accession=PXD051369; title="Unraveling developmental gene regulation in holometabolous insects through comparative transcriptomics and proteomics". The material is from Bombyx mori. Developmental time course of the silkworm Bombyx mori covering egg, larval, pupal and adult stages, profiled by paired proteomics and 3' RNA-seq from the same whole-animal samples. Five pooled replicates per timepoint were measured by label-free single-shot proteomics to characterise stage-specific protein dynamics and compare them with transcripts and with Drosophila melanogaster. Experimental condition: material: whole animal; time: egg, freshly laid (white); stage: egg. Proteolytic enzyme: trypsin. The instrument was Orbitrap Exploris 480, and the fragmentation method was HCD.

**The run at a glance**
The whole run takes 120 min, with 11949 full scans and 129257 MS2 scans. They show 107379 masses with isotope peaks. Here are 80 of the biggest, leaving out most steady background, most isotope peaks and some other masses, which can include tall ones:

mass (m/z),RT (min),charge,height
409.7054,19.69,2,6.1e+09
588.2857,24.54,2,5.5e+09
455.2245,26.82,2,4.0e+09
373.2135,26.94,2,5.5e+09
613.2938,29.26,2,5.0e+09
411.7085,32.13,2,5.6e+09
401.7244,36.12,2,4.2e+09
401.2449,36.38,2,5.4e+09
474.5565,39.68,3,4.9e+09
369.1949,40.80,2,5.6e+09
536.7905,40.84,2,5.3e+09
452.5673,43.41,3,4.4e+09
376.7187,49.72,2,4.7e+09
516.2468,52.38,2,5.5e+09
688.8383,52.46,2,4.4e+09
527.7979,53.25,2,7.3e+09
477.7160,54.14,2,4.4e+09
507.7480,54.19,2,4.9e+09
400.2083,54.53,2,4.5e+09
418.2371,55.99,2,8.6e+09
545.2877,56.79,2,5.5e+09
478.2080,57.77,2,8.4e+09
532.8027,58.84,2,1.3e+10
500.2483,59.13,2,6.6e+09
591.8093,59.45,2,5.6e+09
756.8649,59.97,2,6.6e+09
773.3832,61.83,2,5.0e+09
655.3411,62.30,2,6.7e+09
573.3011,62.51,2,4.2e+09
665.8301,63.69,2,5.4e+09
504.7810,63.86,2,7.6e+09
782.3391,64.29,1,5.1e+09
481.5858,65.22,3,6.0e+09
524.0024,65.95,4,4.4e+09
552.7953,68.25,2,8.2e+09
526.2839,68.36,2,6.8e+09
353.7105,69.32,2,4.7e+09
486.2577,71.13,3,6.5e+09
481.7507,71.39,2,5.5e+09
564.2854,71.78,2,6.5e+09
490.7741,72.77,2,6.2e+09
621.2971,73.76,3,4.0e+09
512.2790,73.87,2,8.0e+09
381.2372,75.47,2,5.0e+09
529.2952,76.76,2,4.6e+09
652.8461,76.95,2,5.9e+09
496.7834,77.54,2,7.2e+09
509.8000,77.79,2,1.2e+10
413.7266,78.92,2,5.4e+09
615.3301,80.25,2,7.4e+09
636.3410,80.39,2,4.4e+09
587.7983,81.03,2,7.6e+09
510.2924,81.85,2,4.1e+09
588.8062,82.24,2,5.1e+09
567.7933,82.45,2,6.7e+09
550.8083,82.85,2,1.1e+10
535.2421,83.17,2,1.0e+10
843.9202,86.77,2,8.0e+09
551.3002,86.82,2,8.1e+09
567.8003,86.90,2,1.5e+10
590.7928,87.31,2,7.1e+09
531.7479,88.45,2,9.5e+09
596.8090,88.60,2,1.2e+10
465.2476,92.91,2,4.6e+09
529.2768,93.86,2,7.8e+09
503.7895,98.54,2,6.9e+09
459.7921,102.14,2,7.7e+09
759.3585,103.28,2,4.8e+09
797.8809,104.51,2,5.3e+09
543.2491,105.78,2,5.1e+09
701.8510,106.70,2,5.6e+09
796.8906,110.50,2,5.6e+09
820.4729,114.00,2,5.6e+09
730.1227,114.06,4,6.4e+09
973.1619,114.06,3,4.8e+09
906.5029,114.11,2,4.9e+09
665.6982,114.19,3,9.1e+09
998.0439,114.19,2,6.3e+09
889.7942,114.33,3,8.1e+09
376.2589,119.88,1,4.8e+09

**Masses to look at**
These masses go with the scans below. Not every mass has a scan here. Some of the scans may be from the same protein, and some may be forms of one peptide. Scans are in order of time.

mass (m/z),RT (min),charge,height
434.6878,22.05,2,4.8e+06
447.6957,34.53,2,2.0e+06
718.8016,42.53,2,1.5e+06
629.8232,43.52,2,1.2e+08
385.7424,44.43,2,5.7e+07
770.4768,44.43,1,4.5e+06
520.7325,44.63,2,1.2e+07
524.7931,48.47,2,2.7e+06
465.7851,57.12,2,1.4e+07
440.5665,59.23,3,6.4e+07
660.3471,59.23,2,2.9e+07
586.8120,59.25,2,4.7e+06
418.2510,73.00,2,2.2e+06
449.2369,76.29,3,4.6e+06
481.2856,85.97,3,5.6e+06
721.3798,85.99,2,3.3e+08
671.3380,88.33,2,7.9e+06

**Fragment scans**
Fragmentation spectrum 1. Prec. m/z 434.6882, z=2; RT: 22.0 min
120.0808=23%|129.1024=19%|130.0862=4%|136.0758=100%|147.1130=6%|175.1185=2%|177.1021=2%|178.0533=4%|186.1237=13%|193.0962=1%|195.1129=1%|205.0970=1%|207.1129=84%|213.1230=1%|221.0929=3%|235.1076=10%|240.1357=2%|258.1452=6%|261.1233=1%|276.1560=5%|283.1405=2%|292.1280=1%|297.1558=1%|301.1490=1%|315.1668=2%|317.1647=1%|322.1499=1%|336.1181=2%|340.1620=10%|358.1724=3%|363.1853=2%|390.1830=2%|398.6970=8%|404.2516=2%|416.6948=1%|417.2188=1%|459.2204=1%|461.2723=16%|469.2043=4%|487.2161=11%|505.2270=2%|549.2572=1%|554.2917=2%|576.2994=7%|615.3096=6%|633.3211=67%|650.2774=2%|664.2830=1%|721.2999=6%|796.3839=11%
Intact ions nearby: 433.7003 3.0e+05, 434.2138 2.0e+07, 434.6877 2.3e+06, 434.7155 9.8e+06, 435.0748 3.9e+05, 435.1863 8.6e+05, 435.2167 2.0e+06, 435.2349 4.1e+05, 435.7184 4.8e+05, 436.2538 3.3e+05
Sequence: FGDDASEK [fairly confident]
Annotated peaks: 120.0808 Imm-F | 129.1024 y1-H2O | 130.0862 y1-NH3 | 147.1130 y1 | 177.1021 a2 | 205.0970 b2 | 258.1452 y2-H2O | 276.1560 y2 | 292.1280 a3 | 363.1853 y3 | 549.2572 y5 | 664.2830 y6 | 721.2999 y7

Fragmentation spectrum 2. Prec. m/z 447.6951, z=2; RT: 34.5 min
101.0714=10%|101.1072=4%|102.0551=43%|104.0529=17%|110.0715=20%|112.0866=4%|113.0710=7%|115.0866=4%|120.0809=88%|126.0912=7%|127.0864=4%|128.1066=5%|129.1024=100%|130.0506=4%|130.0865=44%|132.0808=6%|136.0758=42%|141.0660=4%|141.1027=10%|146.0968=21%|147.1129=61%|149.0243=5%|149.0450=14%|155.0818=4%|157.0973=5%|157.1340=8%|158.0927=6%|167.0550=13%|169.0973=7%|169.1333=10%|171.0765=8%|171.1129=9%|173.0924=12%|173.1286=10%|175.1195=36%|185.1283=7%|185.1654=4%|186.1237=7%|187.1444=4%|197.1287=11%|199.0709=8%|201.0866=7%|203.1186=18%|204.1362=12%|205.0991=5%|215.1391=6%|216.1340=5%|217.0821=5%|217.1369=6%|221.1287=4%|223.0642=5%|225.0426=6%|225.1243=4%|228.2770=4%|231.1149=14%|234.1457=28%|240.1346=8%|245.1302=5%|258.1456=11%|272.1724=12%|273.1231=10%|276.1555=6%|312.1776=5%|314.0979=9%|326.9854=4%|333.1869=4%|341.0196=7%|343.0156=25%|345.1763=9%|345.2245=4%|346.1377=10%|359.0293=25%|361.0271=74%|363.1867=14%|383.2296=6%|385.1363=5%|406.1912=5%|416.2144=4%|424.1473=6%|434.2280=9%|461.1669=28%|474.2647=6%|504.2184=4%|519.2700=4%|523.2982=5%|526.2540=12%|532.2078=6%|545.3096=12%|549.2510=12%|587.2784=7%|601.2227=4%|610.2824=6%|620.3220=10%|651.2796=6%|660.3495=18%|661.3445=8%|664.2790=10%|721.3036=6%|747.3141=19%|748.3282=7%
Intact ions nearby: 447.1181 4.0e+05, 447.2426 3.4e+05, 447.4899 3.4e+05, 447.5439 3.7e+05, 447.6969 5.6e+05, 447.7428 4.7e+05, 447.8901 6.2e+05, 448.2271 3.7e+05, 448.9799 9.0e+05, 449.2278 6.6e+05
Compared with scan 1, this peptide measures about 26.01 Da heavier. Recurring here: scan 1's y1, y2, y3, y5, y6 and y7. Moved by the same mass: scan 1's b2 to 231.1149.
Sequence: [Delta:H(2)C(2)]-FGDDASEK [fairly confident]
Annotated peaks: 101.1072 Imm-K | 102.0551 Imm-E | 120.0809 Imm-F | 129.1024 y1-H2O | 130.0865 y1-NH3 | 146.0968 a1 | 147.1129 y1 | 203.1186 a2 | 231.1149 b2 | 258.1456 y2-H2O | 276.1555 y2 | 345.1763 y3-H2O | 346.1377 b3 | 363.1867 y3 | 416.2144 y4-H2O | 434.2280 y4 | 461.1669 b4 | 532.2078 b5 | 549.2510 y5 | 601.2227 b6-H2O | 664.2790 y6 | 721.3036 y7

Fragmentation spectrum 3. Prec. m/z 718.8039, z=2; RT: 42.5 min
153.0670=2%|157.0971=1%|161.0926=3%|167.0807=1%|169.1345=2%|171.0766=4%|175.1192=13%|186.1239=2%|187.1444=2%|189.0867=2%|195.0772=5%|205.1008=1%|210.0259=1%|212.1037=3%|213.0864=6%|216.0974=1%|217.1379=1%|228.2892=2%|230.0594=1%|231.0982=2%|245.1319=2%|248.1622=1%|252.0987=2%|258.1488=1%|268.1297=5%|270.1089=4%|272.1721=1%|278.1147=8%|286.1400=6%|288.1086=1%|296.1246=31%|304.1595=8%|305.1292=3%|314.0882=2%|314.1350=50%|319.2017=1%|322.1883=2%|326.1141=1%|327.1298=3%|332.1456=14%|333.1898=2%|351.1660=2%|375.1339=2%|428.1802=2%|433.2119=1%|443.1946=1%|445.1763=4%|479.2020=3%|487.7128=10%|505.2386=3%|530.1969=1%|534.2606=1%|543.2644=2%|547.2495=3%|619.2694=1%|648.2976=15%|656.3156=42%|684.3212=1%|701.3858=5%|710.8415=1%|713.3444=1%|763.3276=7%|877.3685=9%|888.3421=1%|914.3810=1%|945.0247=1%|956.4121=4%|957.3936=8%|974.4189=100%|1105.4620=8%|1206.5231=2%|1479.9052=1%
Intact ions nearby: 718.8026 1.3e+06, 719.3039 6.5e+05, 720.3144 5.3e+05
Sequence: [Acetyl]-TSTMPNDTNEER [confident]
Annotated peaks: 161.0926 internal-ST-CO | 171.0766 internal-ST-H2O | 175.1192 y1 | 189.0867 internal-ST | 212.1037 internal-PN | 213.0864 b2-H2O | 216.0974 internal-TN | 231.0982 b2 | 304.1595 y2 | 314.1350 b3-H2O | 327.1298 internal-PND | 332.1456 b3 | 428.1802 internal-PNDT | 433.2119 y3 | 445.1763 b4-H2O | 479.2020 y8-NH3^2 | 487.7128 y8^2 | 547.2495 y4 | 648.2976 y5 | 763.3276 y6 | 877.3685 y7 | 956.4121 y8-H2O | 957.3936 y8-NH3 | 974.4189 y8 | 1105.4620 y9 | 1206.5231 y10

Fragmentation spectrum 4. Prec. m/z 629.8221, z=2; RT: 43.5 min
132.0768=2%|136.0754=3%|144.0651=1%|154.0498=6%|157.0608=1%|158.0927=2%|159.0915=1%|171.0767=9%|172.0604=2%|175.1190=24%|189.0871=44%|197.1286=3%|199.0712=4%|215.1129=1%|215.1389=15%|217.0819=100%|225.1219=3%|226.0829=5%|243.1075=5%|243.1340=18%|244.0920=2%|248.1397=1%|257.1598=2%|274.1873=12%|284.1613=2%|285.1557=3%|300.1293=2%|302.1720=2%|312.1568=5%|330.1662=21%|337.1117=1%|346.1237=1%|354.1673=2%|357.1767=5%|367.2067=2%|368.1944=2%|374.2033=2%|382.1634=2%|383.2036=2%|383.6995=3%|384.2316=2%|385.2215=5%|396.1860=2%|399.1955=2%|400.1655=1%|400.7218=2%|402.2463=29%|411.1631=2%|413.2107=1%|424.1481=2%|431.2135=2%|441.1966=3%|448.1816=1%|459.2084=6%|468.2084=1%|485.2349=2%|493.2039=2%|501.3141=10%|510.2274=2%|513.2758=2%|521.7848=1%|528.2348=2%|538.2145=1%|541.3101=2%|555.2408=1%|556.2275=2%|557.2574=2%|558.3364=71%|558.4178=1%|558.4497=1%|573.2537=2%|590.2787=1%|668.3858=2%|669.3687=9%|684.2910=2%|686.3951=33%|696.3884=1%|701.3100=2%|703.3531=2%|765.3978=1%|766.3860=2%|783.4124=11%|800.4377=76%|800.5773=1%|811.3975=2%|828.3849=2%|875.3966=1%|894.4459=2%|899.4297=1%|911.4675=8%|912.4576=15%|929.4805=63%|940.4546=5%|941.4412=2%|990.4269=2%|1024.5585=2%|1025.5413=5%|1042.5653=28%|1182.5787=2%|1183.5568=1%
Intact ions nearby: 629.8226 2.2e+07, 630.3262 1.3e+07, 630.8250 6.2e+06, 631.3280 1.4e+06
Sequence: SELENQGVQVR [confident]
Annotated peaks: 158.0927 y1-NH3 | 175.1190 y1 | 189.0871 a2 | 199.0712 b2-H2O | 215.1129 internal-NQ-CO | 215.1389 internal-EL-CO | 217.0819 b2 | 225.1219 internal-EL-H2O | 226.0829 internal-EN-H2O | 243.1075 internal-NQ | 243.1340 internal-EL | 244.0920 internal-EN | 257.1598 y2-NH3 | 274.1873 y2 | 285.1557 internal-QGV | 300.1293 internal-NQG | 302.1720 a3 | 312.1568 b3-H2O | 330.1662 b3 | 357.1767 internal-LEN | 385.2215 y3-NH3 | 399.1955 internal-NQGV | 400.7218 y7^2 | 402.2463 y3 | 431.2135 a4 | 441.1966 b4-H2O | 459.2084 b4 | 485.2349 internal-LENQ | 501.3141 y4 | 513.2758 y9-NH3^2 | 521.7848 y9^2 | 541.3101 y5-NH3 | 555.2408 b5-H2O | 556.2275 b5-NH3 | 558.3364 y5 | 573.2537 b5 | 669.3687 y6-NH3 | 686.3951 y6 | 701.3100 b6 | 783.4124 y7-NH3 | 800.4377 y7 | 911.4675 y8-H2O | 912.4576 y8-NH3 | 929.4805 y8 | 1024.5585 y9-H2O | 1025.5413 y9-NH3 | 1042.5653 y9

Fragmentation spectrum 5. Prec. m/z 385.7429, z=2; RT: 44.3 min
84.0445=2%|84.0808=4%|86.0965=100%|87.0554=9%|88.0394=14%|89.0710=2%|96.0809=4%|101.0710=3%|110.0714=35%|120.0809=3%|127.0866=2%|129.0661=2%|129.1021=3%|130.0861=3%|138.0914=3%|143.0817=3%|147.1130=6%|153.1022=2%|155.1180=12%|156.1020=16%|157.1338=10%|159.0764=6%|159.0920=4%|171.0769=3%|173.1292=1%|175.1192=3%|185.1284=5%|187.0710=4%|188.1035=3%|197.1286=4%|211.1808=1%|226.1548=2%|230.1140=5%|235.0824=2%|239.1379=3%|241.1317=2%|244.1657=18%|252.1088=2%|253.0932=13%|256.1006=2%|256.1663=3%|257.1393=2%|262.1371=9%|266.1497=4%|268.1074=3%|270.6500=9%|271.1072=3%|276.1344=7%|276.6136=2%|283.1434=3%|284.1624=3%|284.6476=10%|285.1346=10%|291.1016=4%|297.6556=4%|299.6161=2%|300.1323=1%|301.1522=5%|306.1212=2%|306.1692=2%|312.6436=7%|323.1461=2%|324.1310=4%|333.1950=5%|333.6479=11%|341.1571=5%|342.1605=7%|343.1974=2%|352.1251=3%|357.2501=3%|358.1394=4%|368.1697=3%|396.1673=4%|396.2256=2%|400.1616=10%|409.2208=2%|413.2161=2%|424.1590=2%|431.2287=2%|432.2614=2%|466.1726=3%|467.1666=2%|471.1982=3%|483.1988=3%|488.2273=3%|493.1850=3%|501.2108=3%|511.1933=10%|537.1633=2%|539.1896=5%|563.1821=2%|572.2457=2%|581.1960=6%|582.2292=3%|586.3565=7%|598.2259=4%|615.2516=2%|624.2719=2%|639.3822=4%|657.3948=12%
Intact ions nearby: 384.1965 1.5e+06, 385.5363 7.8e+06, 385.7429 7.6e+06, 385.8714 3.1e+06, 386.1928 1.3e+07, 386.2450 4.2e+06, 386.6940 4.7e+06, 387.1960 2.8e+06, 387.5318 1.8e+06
Sequence: IATQLPK [fairly confident]
Annotated peaks: 84.0445 Imm-Q-NH3 | 84.0808 Imm-K-NH3 | 86.0965 Imm-L/I | 101.0710 Imm-Q | 129.1021 y1-H2O | 130.0861 y1-NH3 | 147.1130 y1 | 157.1338 a2 | 185.1284 b2 | 226.1548 y2-H2O | 244.1657 y2 | 301.1522 internal-ATQ | 343.1974 internal-TQL | 357.2501 y3 | 396.2256 b4-H2O | 586.3565 y5 | 639.3822 y6-H2O | 657.3948 y6

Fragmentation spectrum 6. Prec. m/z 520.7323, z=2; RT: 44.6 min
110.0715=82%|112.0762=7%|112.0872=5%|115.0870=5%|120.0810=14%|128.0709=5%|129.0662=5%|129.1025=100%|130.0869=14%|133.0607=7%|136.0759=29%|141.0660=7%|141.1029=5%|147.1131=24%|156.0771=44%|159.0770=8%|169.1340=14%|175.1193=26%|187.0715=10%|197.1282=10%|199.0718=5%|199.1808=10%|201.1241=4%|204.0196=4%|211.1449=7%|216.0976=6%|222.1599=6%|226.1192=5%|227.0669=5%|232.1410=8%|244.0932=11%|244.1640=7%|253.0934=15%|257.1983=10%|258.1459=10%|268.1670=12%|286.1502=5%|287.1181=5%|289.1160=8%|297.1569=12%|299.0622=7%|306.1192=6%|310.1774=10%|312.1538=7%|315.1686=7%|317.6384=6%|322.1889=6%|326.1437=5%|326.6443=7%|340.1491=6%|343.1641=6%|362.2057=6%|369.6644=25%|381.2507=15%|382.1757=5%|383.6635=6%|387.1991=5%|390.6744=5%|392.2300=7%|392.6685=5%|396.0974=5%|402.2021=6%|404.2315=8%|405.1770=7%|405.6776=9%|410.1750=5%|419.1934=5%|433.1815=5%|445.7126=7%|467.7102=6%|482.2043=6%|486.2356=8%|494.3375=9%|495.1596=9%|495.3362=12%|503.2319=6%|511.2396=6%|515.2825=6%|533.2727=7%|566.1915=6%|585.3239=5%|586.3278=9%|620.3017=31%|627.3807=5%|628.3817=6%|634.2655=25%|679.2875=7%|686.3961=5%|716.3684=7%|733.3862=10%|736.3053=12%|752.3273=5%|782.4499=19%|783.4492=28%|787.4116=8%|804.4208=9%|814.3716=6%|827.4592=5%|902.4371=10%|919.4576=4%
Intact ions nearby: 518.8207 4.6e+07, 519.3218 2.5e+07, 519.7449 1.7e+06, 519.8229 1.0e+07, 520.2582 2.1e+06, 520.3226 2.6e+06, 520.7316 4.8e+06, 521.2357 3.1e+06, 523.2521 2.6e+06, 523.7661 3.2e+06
Sequence: no peptide assigned

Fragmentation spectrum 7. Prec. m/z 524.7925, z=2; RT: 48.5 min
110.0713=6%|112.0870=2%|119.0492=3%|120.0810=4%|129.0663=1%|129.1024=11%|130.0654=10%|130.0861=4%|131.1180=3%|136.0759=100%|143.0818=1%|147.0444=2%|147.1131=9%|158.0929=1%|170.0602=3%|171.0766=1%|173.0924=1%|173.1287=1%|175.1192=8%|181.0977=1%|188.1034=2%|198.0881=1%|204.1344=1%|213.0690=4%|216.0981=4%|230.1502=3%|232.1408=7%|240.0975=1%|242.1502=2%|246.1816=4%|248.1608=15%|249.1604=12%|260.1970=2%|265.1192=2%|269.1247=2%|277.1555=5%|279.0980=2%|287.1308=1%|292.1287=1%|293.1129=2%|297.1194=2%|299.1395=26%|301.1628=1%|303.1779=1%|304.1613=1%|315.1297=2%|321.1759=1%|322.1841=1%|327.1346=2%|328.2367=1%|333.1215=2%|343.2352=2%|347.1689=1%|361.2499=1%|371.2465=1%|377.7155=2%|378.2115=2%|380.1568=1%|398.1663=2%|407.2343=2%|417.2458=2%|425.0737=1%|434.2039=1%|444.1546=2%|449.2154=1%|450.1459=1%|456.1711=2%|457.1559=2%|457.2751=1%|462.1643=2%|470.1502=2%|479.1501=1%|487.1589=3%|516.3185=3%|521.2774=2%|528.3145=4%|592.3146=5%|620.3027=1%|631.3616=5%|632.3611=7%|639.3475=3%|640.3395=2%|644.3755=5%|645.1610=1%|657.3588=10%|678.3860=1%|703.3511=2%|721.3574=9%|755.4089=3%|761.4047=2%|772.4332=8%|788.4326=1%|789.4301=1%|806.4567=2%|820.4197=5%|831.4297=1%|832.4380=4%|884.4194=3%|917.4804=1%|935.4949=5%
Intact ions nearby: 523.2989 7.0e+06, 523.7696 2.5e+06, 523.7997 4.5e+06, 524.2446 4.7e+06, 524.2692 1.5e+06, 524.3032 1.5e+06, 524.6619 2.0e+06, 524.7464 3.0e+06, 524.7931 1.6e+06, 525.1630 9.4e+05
Sequence: IYQQVIER [confident]
Annotated peaks: 112.0870 Imm-R-NH3 | 136.0759 Imm-Y | 158.0929 y1-NH3 | 175.1192 y1 | 249.1604 a2 | 277.1555 b2 | 304.1613 y2 | 377.7155 y6-H2O^2 | 378.2115 y6-NH3^2 | 417.2458 y3 | 516.3185 y4 | 644.3755 y5 | 755.4089 y6-NH3 | 772.4332 y6 | 917.4804 y7-H2O | 935.4949 y7
Further peaks fit a co-eluting peptide: YYEANM[Oxidation]IK [z=2] - 147.1131 y1 | 260.1970 y2 | 327.1346 b2 | 407.2343 y3 | 521.2774 y4 | 592.3146 y5 | 721.3574 y6 | 884.4194 y7

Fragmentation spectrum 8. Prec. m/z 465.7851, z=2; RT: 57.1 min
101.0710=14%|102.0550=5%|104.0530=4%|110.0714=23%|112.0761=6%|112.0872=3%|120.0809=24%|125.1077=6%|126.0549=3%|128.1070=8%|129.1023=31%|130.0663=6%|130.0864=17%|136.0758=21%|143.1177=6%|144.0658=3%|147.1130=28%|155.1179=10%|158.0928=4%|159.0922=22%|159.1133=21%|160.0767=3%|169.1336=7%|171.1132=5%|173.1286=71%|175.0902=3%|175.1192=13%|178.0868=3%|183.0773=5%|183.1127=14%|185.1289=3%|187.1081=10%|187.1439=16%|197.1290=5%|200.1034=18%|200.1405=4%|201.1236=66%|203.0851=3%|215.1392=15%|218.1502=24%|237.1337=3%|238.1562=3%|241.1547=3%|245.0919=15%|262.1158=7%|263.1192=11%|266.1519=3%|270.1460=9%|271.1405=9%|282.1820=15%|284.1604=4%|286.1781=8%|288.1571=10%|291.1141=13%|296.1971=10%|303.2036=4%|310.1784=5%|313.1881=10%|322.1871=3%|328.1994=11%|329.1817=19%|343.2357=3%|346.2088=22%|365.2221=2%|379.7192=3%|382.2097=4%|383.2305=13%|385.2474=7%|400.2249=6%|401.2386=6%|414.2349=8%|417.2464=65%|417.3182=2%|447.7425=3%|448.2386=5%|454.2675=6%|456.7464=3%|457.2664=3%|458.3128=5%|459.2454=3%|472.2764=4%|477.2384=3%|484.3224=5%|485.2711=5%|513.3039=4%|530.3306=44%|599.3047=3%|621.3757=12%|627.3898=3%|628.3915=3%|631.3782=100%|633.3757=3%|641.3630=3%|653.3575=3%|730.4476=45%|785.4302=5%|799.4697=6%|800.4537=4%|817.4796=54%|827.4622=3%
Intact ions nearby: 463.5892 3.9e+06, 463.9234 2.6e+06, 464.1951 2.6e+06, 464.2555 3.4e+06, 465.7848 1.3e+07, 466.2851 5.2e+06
Sequence: LSVTIAQAK [confident]
Annotated peaks: 101.0710 Imm-Q | 129.1023 y1-H2O | 130.0864 y1-NH3 | 147.1130 y1 | 159.1133 internal-SV-CO | 173.1286 a2 | 183.1127 b2-H2O | 185.1289 internal-IA | 187.1081 internal-SV | 187.1439 internal-TI-CO | 197.1290 internal-TI-H2O | 200.1034 internal-AQ | 200.1405 y2-H2O | 201.1236 b2 | 215.1392 internal-TI | 218.1502 y2 | 270.1460 internal-SVT-H2O | 271.1405 internal-AQA | 282.1820 b3-H2O | 286.1781 internal-TIA | 288.1571 internal-SVT | 313.1881 internal-IAQ | 328.1994 y3-H2O | 329.1817 y3-NH3 | 346.2088 y3 | 383.2305 b4-H2O | 385.2474 internal-VTIA | 401.2386 b4 | 414.2349 internal-TIAQ | 417.2464 y4 | 513.3039 y5-NH3 | 530.3306 y5 | 631.3782 y6 | 730.4476 y7 | 799.4697 y8-H2O | 800.4537 y8-NH3 | 817.4796 y8

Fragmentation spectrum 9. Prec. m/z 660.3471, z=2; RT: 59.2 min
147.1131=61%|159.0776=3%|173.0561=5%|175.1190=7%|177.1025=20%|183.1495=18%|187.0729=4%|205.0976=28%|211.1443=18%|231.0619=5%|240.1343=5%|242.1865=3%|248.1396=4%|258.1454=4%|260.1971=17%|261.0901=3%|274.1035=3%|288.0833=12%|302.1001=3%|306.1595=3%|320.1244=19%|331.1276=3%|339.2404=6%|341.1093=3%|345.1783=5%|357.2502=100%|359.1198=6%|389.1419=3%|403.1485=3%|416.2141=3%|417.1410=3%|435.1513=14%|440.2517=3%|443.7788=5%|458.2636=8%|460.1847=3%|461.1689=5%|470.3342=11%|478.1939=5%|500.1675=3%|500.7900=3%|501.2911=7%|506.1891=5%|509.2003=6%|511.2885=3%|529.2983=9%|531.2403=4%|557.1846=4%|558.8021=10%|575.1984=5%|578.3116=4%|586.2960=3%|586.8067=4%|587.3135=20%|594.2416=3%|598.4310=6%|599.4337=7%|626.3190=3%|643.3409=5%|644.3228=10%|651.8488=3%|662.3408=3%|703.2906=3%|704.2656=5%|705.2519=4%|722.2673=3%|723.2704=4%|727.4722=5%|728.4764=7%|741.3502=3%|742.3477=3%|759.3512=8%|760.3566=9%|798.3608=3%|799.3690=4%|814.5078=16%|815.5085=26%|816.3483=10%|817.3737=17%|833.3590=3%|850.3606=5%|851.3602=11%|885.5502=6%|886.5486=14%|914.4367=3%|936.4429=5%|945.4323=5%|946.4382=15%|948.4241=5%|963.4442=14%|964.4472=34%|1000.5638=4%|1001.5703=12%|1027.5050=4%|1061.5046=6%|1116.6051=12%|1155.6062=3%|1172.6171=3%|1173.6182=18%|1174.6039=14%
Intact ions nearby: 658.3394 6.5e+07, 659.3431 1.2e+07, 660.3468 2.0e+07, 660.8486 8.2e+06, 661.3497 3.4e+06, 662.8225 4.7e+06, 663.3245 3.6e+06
Relative to scan 1, this peptide measures about 451.32 Da heavier. Recurring here: scan 1's b2 and y1. Moved by the same mass: that scan's y2 to 727.4722 (y6 here), y3 to 814.5078 (y7 here), y5 to 1000.5638 (y9 here), y7 to 1172.6171 (y11 here).
Sequence: FGDDASEKIPLK [confident]
Annotated peaks: 147.1131 y1 | 159.0776 internal-AS | 173.0561 internal-GD | 177.1025 a2 | 183.1495 internal-IP-CO | 187.0729 internal-DA | 205.0976 b2 | 211.1443 internal-IP | 231.0619 internal-DD | 240.1343 internal-EK-H2O | 242.1865 y2-H2O | 258.1454 internal-EK | 260.1971 y2 | 274.1035 internal-DAS | 288.0833 internal-GDD | 302.1001 internal-DDA | 320.1244 b3 | 339.2404 y3-H2O | 345.1783 internal-SEK | 357.2502 y3 | 359.1198 internal-GDDA | 403.1485 internal-DASE | 416.2141 internal-ASEK | 417.1410 b4-H2O | 435.1513 b4 | 458.2636 internal-SEKI | 470.3342 y4 | 478.1939 a5 | 500.7900 y9^2 | 506.1891 b5 | 586.8067 y11^2 | 598.4310 y5 | 722.2673 b7 | 727.4722 y6 | 814.5078 y7 | 850.3606 b8 | 885.5502 y8 | 945.4323 b9-H2O | 963.4442 b9 | 1000.5638 y9 | 1172.6171 y11

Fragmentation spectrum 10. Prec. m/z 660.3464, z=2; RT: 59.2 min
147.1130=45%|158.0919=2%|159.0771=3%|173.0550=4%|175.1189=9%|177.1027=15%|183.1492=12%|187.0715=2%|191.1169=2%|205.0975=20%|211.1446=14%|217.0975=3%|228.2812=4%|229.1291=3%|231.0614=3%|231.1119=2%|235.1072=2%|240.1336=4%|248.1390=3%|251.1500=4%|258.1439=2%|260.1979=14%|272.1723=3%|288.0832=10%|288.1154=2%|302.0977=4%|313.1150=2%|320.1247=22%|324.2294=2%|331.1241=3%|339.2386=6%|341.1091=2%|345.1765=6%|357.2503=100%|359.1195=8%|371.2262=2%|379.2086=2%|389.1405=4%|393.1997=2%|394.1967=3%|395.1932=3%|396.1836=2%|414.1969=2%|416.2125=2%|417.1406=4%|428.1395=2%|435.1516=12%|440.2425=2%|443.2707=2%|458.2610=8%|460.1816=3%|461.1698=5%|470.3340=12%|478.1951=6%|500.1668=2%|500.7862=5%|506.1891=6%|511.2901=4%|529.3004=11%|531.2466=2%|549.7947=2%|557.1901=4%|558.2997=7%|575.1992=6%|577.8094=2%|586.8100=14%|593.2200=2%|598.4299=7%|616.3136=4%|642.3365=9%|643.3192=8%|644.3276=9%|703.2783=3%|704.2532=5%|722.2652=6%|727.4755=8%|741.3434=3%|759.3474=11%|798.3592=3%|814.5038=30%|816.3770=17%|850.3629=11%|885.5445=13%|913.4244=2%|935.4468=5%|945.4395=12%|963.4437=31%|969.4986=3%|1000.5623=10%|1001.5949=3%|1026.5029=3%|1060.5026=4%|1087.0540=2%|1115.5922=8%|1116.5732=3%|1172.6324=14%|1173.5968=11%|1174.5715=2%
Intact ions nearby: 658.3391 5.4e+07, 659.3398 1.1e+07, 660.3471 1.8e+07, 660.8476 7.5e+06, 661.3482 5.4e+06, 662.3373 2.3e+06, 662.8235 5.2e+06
Same precursor as scan 9 and at about the same time. Recurring here: that scan's y5, y6, y7, y8, y9, y9^2, y11 and y11^2.
Sequence: FGDDASEKIPLK [confident]
Annotated peaks: 147.1130 y1 | 159.0771 internal-AS | 173.0550 internal-GD | 177.1027 a2 | 183.1492 internal-IP-CO | 187.0715 internal-DA | 205.0975 b2 | 211.1446 internal-IP | 231.0614 internal-DD | 240.1336 internal-EK-H2O | 258.1439 internal-EK | 260.1979 y2 | 288.0832 internal-GDD | 302.0977 internal-DDA | 320.1247 b3 | 324.2294 internal-IPL | 339.2386 y3-H2O | 345.1765 internal-SEK | 357.2503 y3 | 359.1195 internal-GDDA | 416.2125 internal-ASEK | 417.1406 b4-H2O | 435.1516 b4 | 443.2707 y8^2 | 458.2610 internal-SEKI | 470.3340 y4 | 478.1951 a5 | 500.7862 y9^2 | 506.1891 b5 | 549.7947 y10-NH3^2 | 558.2997 y10^2 | 577.8094 y11-H2O^2 | 586.8100 y11^2 | 593.2200 b6 | 598.4299 y5 | 704.2532 b7-H2O | 722.2652 b7 | 727.4755 y6 | 814.5038 y7 | 850.3629 b8 | 885.5445 y8 | 935.4468 a9 | 945.4395 b9-H2O | 963.4437 b9 | 1000.5623 y9 | 1060.5026 b10 | 1115.5922 y10 | 1172.6324 y11 | 1173.5968 b11

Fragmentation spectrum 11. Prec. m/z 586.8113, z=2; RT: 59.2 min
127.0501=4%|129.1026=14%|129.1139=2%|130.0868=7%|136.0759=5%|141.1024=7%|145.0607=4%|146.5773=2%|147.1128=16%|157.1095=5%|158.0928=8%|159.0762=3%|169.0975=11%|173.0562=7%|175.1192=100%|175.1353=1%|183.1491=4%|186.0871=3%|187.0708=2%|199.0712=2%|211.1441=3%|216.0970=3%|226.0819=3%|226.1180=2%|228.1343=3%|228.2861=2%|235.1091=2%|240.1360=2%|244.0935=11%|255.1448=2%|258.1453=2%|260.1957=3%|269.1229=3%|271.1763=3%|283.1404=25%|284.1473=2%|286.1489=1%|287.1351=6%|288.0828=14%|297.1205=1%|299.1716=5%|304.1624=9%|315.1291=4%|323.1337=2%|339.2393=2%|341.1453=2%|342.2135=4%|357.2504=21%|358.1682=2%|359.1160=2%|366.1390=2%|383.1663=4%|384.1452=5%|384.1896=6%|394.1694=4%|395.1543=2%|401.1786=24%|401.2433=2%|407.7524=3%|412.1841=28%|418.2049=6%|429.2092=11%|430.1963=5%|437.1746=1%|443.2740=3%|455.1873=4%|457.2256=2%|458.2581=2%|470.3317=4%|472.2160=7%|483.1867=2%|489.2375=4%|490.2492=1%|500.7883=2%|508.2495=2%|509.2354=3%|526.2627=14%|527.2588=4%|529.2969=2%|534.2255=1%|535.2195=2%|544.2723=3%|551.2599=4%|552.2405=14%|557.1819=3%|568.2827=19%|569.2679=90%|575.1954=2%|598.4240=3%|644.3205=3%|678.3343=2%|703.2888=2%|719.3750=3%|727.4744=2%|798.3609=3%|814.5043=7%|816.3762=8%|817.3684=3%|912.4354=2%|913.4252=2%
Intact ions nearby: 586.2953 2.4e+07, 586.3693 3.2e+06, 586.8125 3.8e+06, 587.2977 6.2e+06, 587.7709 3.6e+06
Compared with scan 10, the neutral mass is about 147.07 Da lighter. The two peak together, so the shorter may have broken off the longer in the ion source. The peaks in common include that scan's y2, y3, y4, y5, y6, y7, y8^2 and y9^2. Shifted by that mass: scan 10's b3 to 173.0562 (b2 here), b4 to 288.0828 (b3 here), b5 to 359.1160 (b4 here), b7 to 575.1954 (b6 here), b8 to 703.2888 (b7 here).
Sequence: GDDASEKIPLK [confident]
Annotated peaks: 129.1026 y1-H2O | 130.0868 y1-NH3 | 145.0607 a2 | 147.1128 y1 | 173.0562 b2 | 260.1957 y2 | 288.0828 b3 | 339.2393 y3-H2O | 357.2504 y3 | 359.1160 b4 | 407.7524 y7^2 | 443.2740 y8^2 | 470.3317 y4 | 500.7883 y9^2 | 557.1819 b6-H2O | 575.1954 b6 | 598.4240 y5 | 703.2888 b7 | 727.4744 y6 | 798.3609 b8-H2O | 814.5043 y7 | 816.3762 b8 | 913.4252 b9

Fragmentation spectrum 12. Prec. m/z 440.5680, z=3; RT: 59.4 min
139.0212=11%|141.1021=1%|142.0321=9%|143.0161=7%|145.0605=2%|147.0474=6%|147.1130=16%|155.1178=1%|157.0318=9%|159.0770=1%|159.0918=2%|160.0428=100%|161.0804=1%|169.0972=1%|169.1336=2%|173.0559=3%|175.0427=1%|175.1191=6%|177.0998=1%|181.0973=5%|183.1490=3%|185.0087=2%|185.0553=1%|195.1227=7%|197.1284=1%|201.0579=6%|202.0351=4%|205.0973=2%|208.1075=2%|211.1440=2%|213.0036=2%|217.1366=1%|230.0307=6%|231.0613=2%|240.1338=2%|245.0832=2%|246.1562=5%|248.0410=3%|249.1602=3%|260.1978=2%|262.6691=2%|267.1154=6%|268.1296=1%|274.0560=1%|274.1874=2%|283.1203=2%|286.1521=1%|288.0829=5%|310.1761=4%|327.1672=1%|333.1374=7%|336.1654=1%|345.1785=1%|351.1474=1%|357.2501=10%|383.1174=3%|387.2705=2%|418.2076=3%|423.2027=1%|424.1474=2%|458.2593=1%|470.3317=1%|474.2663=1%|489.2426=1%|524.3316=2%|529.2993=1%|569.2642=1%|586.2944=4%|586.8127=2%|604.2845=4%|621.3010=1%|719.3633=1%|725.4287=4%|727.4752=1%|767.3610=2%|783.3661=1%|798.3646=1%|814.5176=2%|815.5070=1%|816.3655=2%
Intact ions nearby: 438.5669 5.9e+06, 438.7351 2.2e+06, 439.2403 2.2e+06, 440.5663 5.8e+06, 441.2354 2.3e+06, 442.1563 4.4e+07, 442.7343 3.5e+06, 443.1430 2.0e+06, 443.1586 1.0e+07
The same neutral mass as scan 9, at another charge and at about the same time. The peaks in common include scan 9's b2, y1, y2, y3, y4, y6 and y11^2.
Sequence: FGDDASEKIPLK [fairly confident]
Annotated peaks: 147.1130 y1 | 177.0998 a2 | 205.0973 b2 | 260.1978 y2 | 357.2501 y3 | 470.3317 y4 | 586.8127 y11^2 | 727.4752 y6

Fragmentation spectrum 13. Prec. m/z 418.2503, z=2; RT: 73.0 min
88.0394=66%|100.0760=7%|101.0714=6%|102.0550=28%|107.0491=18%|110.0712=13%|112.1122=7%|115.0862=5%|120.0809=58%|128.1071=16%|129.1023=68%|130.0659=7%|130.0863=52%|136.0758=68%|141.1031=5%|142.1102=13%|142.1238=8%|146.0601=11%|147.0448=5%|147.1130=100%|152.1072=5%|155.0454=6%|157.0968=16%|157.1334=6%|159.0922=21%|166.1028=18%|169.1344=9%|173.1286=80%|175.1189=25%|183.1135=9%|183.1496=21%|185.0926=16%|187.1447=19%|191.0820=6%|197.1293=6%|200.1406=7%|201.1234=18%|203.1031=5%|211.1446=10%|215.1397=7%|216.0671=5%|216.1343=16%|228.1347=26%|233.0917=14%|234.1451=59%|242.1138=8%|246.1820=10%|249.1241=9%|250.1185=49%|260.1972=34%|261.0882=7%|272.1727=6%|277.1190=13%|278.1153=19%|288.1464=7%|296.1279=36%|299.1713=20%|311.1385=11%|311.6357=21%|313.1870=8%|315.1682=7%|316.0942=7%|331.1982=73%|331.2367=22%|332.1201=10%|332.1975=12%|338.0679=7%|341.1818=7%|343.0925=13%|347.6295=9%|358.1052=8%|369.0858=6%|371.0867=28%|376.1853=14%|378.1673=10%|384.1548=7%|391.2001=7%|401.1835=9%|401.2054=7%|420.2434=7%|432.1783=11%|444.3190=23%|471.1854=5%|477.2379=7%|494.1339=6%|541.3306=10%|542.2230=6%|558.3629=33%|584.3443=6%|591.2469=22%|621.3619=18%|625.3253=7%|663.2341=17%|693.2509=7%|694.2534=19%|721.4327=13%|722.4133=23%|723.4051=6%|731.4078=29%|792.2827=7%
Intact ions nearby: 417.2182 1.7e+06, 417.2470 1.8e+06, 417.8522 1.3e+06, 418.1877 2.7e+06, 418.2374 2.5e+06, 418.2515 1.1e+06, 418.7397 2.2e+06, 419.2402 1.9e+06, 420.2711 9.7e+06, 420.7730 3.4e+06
Sequence: no reliable match

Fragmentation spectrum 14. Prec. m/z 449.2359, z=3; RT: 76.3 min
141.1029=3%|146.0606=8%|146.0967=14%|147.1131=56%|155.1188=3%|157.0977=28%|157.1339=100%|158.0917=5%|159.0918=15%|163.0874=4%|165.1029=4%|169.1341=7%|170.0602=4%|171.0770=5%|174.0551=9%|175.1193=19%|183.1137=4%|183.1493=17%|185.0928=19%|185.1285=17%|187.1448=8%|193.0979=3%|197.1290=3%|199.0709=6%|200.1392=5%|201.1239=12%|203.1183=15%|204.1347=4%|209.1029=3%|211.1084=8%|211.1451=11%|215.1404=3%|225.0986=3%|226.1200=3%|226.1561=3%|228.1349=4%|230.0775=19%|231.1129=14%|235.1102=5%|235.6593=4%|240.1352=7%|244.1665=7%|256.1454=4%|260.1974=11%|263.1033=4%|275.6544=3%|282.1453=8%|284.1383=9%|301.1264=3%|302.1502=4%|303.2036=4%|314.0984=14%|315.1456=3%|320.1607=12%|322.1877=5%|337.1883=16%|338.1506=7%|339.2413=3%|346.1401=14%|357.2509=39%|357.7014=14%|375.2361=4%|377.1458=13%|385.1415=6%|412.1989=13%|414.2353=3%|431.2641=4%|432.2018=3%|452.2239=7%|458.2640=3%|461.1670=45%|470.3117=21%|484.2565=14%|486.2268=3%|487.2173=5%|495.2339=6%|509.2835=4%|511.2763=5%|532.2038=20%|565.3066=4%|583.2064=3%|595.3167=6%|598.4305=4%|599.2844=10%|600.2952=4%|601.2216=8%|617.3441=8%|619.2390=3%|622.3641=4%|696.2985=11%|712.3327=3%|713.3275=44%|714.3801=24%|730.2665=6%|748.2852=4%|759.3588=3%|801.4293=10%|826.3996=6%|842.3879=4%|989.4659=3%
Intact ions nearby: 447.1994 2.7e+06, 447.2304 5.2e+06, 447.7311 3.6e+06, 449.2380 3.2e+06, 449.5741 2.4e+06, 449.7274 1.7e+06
Compared with scan 12, the neutral mass is about 26.00 Da heavier. Shared peaks include that scan's y1, y2 and y3.
Sequence: [Delta:H(2)C(2)]-FGDDASEKIPLK [fairly confident]
Annotated peaks: 146.0967 a1 | 147.1131 y1 | 203.1183 a2 | 231.1129 b2 | 260.1974 y2 | 339.2413 y3-H2O | 346.1401 b3 | 357.2509 y3 | 458.2640 internal-SEKI | 461.1670 b4 | 486.2268 b9-H2O^2 | 495.2339 b9^2 | 532.2038 b5 | 598.4305 y5 | 600.2952 b11^2 | 601.2216 b6-H2O | 619.2390 b6 | 730.2665 b7-H2O | 748.2852 b7 | 989.4659 b9

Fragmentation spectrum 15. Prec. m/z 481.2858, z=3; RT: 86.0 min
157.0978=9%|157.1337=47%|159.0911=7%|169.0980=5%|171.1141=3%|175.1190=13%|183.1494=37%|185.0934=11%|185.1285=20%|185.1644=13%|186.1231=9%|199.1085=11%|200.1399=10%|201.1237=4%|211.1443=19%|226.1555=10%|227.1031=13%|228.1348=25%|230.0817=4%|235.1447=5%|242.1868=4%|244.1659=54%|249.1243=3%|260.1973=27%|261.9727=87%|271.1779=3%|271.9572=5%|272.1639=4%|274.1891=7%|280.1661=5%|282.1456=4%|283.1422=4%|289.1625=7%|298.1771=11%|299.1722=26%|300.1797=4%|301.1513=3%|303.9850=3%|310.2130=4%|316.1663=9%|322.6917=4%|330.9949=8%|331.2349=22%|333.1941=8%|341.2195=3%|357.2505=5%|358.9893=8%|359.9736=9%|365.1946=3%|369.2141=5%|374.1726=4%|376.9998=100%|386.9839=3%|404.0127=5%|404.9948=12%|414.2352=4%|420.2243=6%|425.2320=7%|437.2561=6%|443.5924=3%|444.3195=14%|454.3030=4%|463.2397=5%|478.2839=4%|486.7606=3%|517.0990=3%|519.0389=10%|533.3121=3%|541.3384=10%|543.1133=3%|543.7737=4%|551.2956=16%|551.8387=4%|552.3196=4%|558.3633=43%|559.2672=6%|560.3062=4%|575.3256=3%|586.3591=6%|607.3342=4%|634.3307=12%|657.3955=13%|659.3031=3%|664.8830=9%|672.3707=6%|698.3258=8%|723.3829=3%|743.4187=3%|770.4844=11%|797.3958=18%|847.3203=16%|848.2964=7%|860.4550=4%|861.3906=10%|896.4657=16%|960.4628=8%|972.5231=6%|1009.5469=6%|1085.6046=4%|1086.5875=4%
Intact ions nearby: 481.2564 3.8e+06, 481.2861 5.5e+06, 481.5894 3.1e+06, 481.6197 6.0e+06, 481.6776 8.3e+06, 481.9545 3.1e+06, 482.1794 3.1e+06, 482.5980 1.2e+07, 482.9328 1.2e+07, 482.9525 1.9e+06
Against scan 5, the neutral mass is about 671.36 Da heavier. Recurring here: that scan's y2, y3, y5 and y6.
Sequence: LPEFK[Carbamidomethyl]IATQLPK [leaning]
Annotated peaks: 183.1494 a2 | 211.1443 b2 | 226.1555 y2-H2O | 244.1659 y2 | 357.2505 y3 | 443.5924 y11^3 | 551.8387 y9^2 | 586.3591 y5 | 657.3955 y6 | 664.8830 y11^2 | 672.3707 b5 | 770.4844 y7 | 1085.6046 b9

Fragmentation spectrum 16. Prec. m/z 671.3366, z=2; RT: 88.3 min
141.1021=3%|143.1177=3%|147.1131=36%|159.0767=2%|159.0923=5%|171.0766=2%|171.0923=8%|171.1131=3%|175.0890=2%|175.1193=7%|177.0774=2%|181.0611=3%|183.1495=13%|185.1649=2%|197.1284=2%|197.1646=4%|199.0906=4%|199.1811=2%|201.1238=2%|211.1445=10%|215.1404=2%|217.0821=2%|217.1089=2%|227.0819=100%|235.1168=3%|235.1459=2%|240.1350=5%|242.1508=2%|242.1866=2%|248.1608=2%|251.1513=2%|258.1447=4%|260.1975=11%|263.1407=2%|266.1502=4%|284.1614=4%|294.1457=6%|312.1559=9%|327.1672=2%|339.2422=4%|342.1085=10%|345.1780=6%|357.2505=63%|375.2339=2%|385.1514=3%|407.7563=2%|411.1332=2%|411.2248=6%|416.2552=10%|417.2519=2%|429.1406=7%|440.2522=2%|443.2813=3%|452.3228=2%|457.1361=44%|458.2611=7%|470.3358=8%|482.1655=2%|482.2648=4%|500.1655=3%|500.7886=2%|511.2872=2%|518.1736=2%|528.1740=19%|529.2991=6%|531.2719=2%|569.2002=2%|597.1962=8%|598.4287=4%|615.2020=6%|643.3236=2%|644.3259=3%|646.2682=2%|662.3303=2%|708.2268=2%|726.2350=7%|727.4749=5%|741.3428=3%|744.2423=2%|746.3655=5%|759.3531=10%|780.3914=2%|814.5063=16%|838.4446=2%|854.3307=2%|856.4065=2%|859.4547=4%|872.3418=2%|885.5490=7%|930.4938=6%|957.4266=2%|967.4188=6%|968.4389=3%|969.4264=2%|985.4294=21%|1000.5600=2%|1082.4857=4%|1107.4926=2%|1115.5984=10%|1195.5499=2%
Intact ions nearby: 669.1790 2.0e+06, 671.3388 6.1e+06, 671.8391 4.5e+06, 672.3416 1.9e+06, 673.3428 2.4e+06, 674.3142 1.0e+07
Sequence: no reliable match

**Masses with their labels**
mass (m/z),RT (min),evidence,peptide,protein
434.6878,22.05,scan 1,FGDDASEK,Phenoloxidase subunit 2 (Q27452)
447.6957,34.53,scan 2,[Delta:H(2)C(2)]-FGDDASEK,Phenoloxidase subunit 2 (Q27452)
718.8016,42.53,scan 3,[Acetyl]-TSTMPNDTNEER,Toll-interacting protein (A0A8R2M014)
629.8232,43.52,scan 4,SELENQGVQVR,a variant or close relative of Phenoloxidase subunit 2 (Q27452)
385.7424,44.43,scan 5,IATQLPK,Phenoloxidase subunit 2 (Q27452)
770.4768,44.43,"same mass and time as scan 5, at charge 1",IATQLPK,Phenoloxidase subunit 2 (Q27452)
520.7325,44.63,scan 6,not assigned,-
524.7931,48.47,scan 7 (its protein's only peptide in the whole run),IYQQVIER,CTP synthase (A0A8R2AQ38) (rests on one peptide)
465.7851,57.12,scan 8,LSVTIAQAK,Toll-interacting protein (A0A8R2M014)
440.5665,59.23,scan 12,FGDDASEKIPLK,Phenoloxidase subunit 2 (Q27452)
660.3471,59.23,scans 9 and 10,FGDDASEKIPLK,Phenoloxidase subunit 2 (Q27452)
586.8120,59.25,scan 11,GDDASEKIPLK,Phenoloxidase subunit 2 (Q27452)
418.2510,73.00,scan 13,not assigned,-
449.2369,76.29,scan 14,[Delta:H(2)C(2)]-FGDDASEKIPLK,Phenoloxidase subunit 2 (Q27452)
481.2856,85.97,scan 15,LPEFK[Carbamidomethyl]IATQLPK (uncertain),"Phenoloxidase subunit 2 (Q27452), if the peptide is right"
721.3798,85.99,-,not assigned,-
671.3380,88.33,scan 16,not assigned,-

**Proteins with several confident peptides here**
- Scans 1, 2, 4, 5, 9, 10, 11, 12 and 14: 5 peptides of Phenoloxidase subunit 2 (Q27452) or of its close relatives. Scan 15 may belong here too.
- Scans 3 and 8: 2 peptides of Toll-interacting protein (A0A8R2M014). These scans cover residues 2-13 and 66-74 of its 273 residues.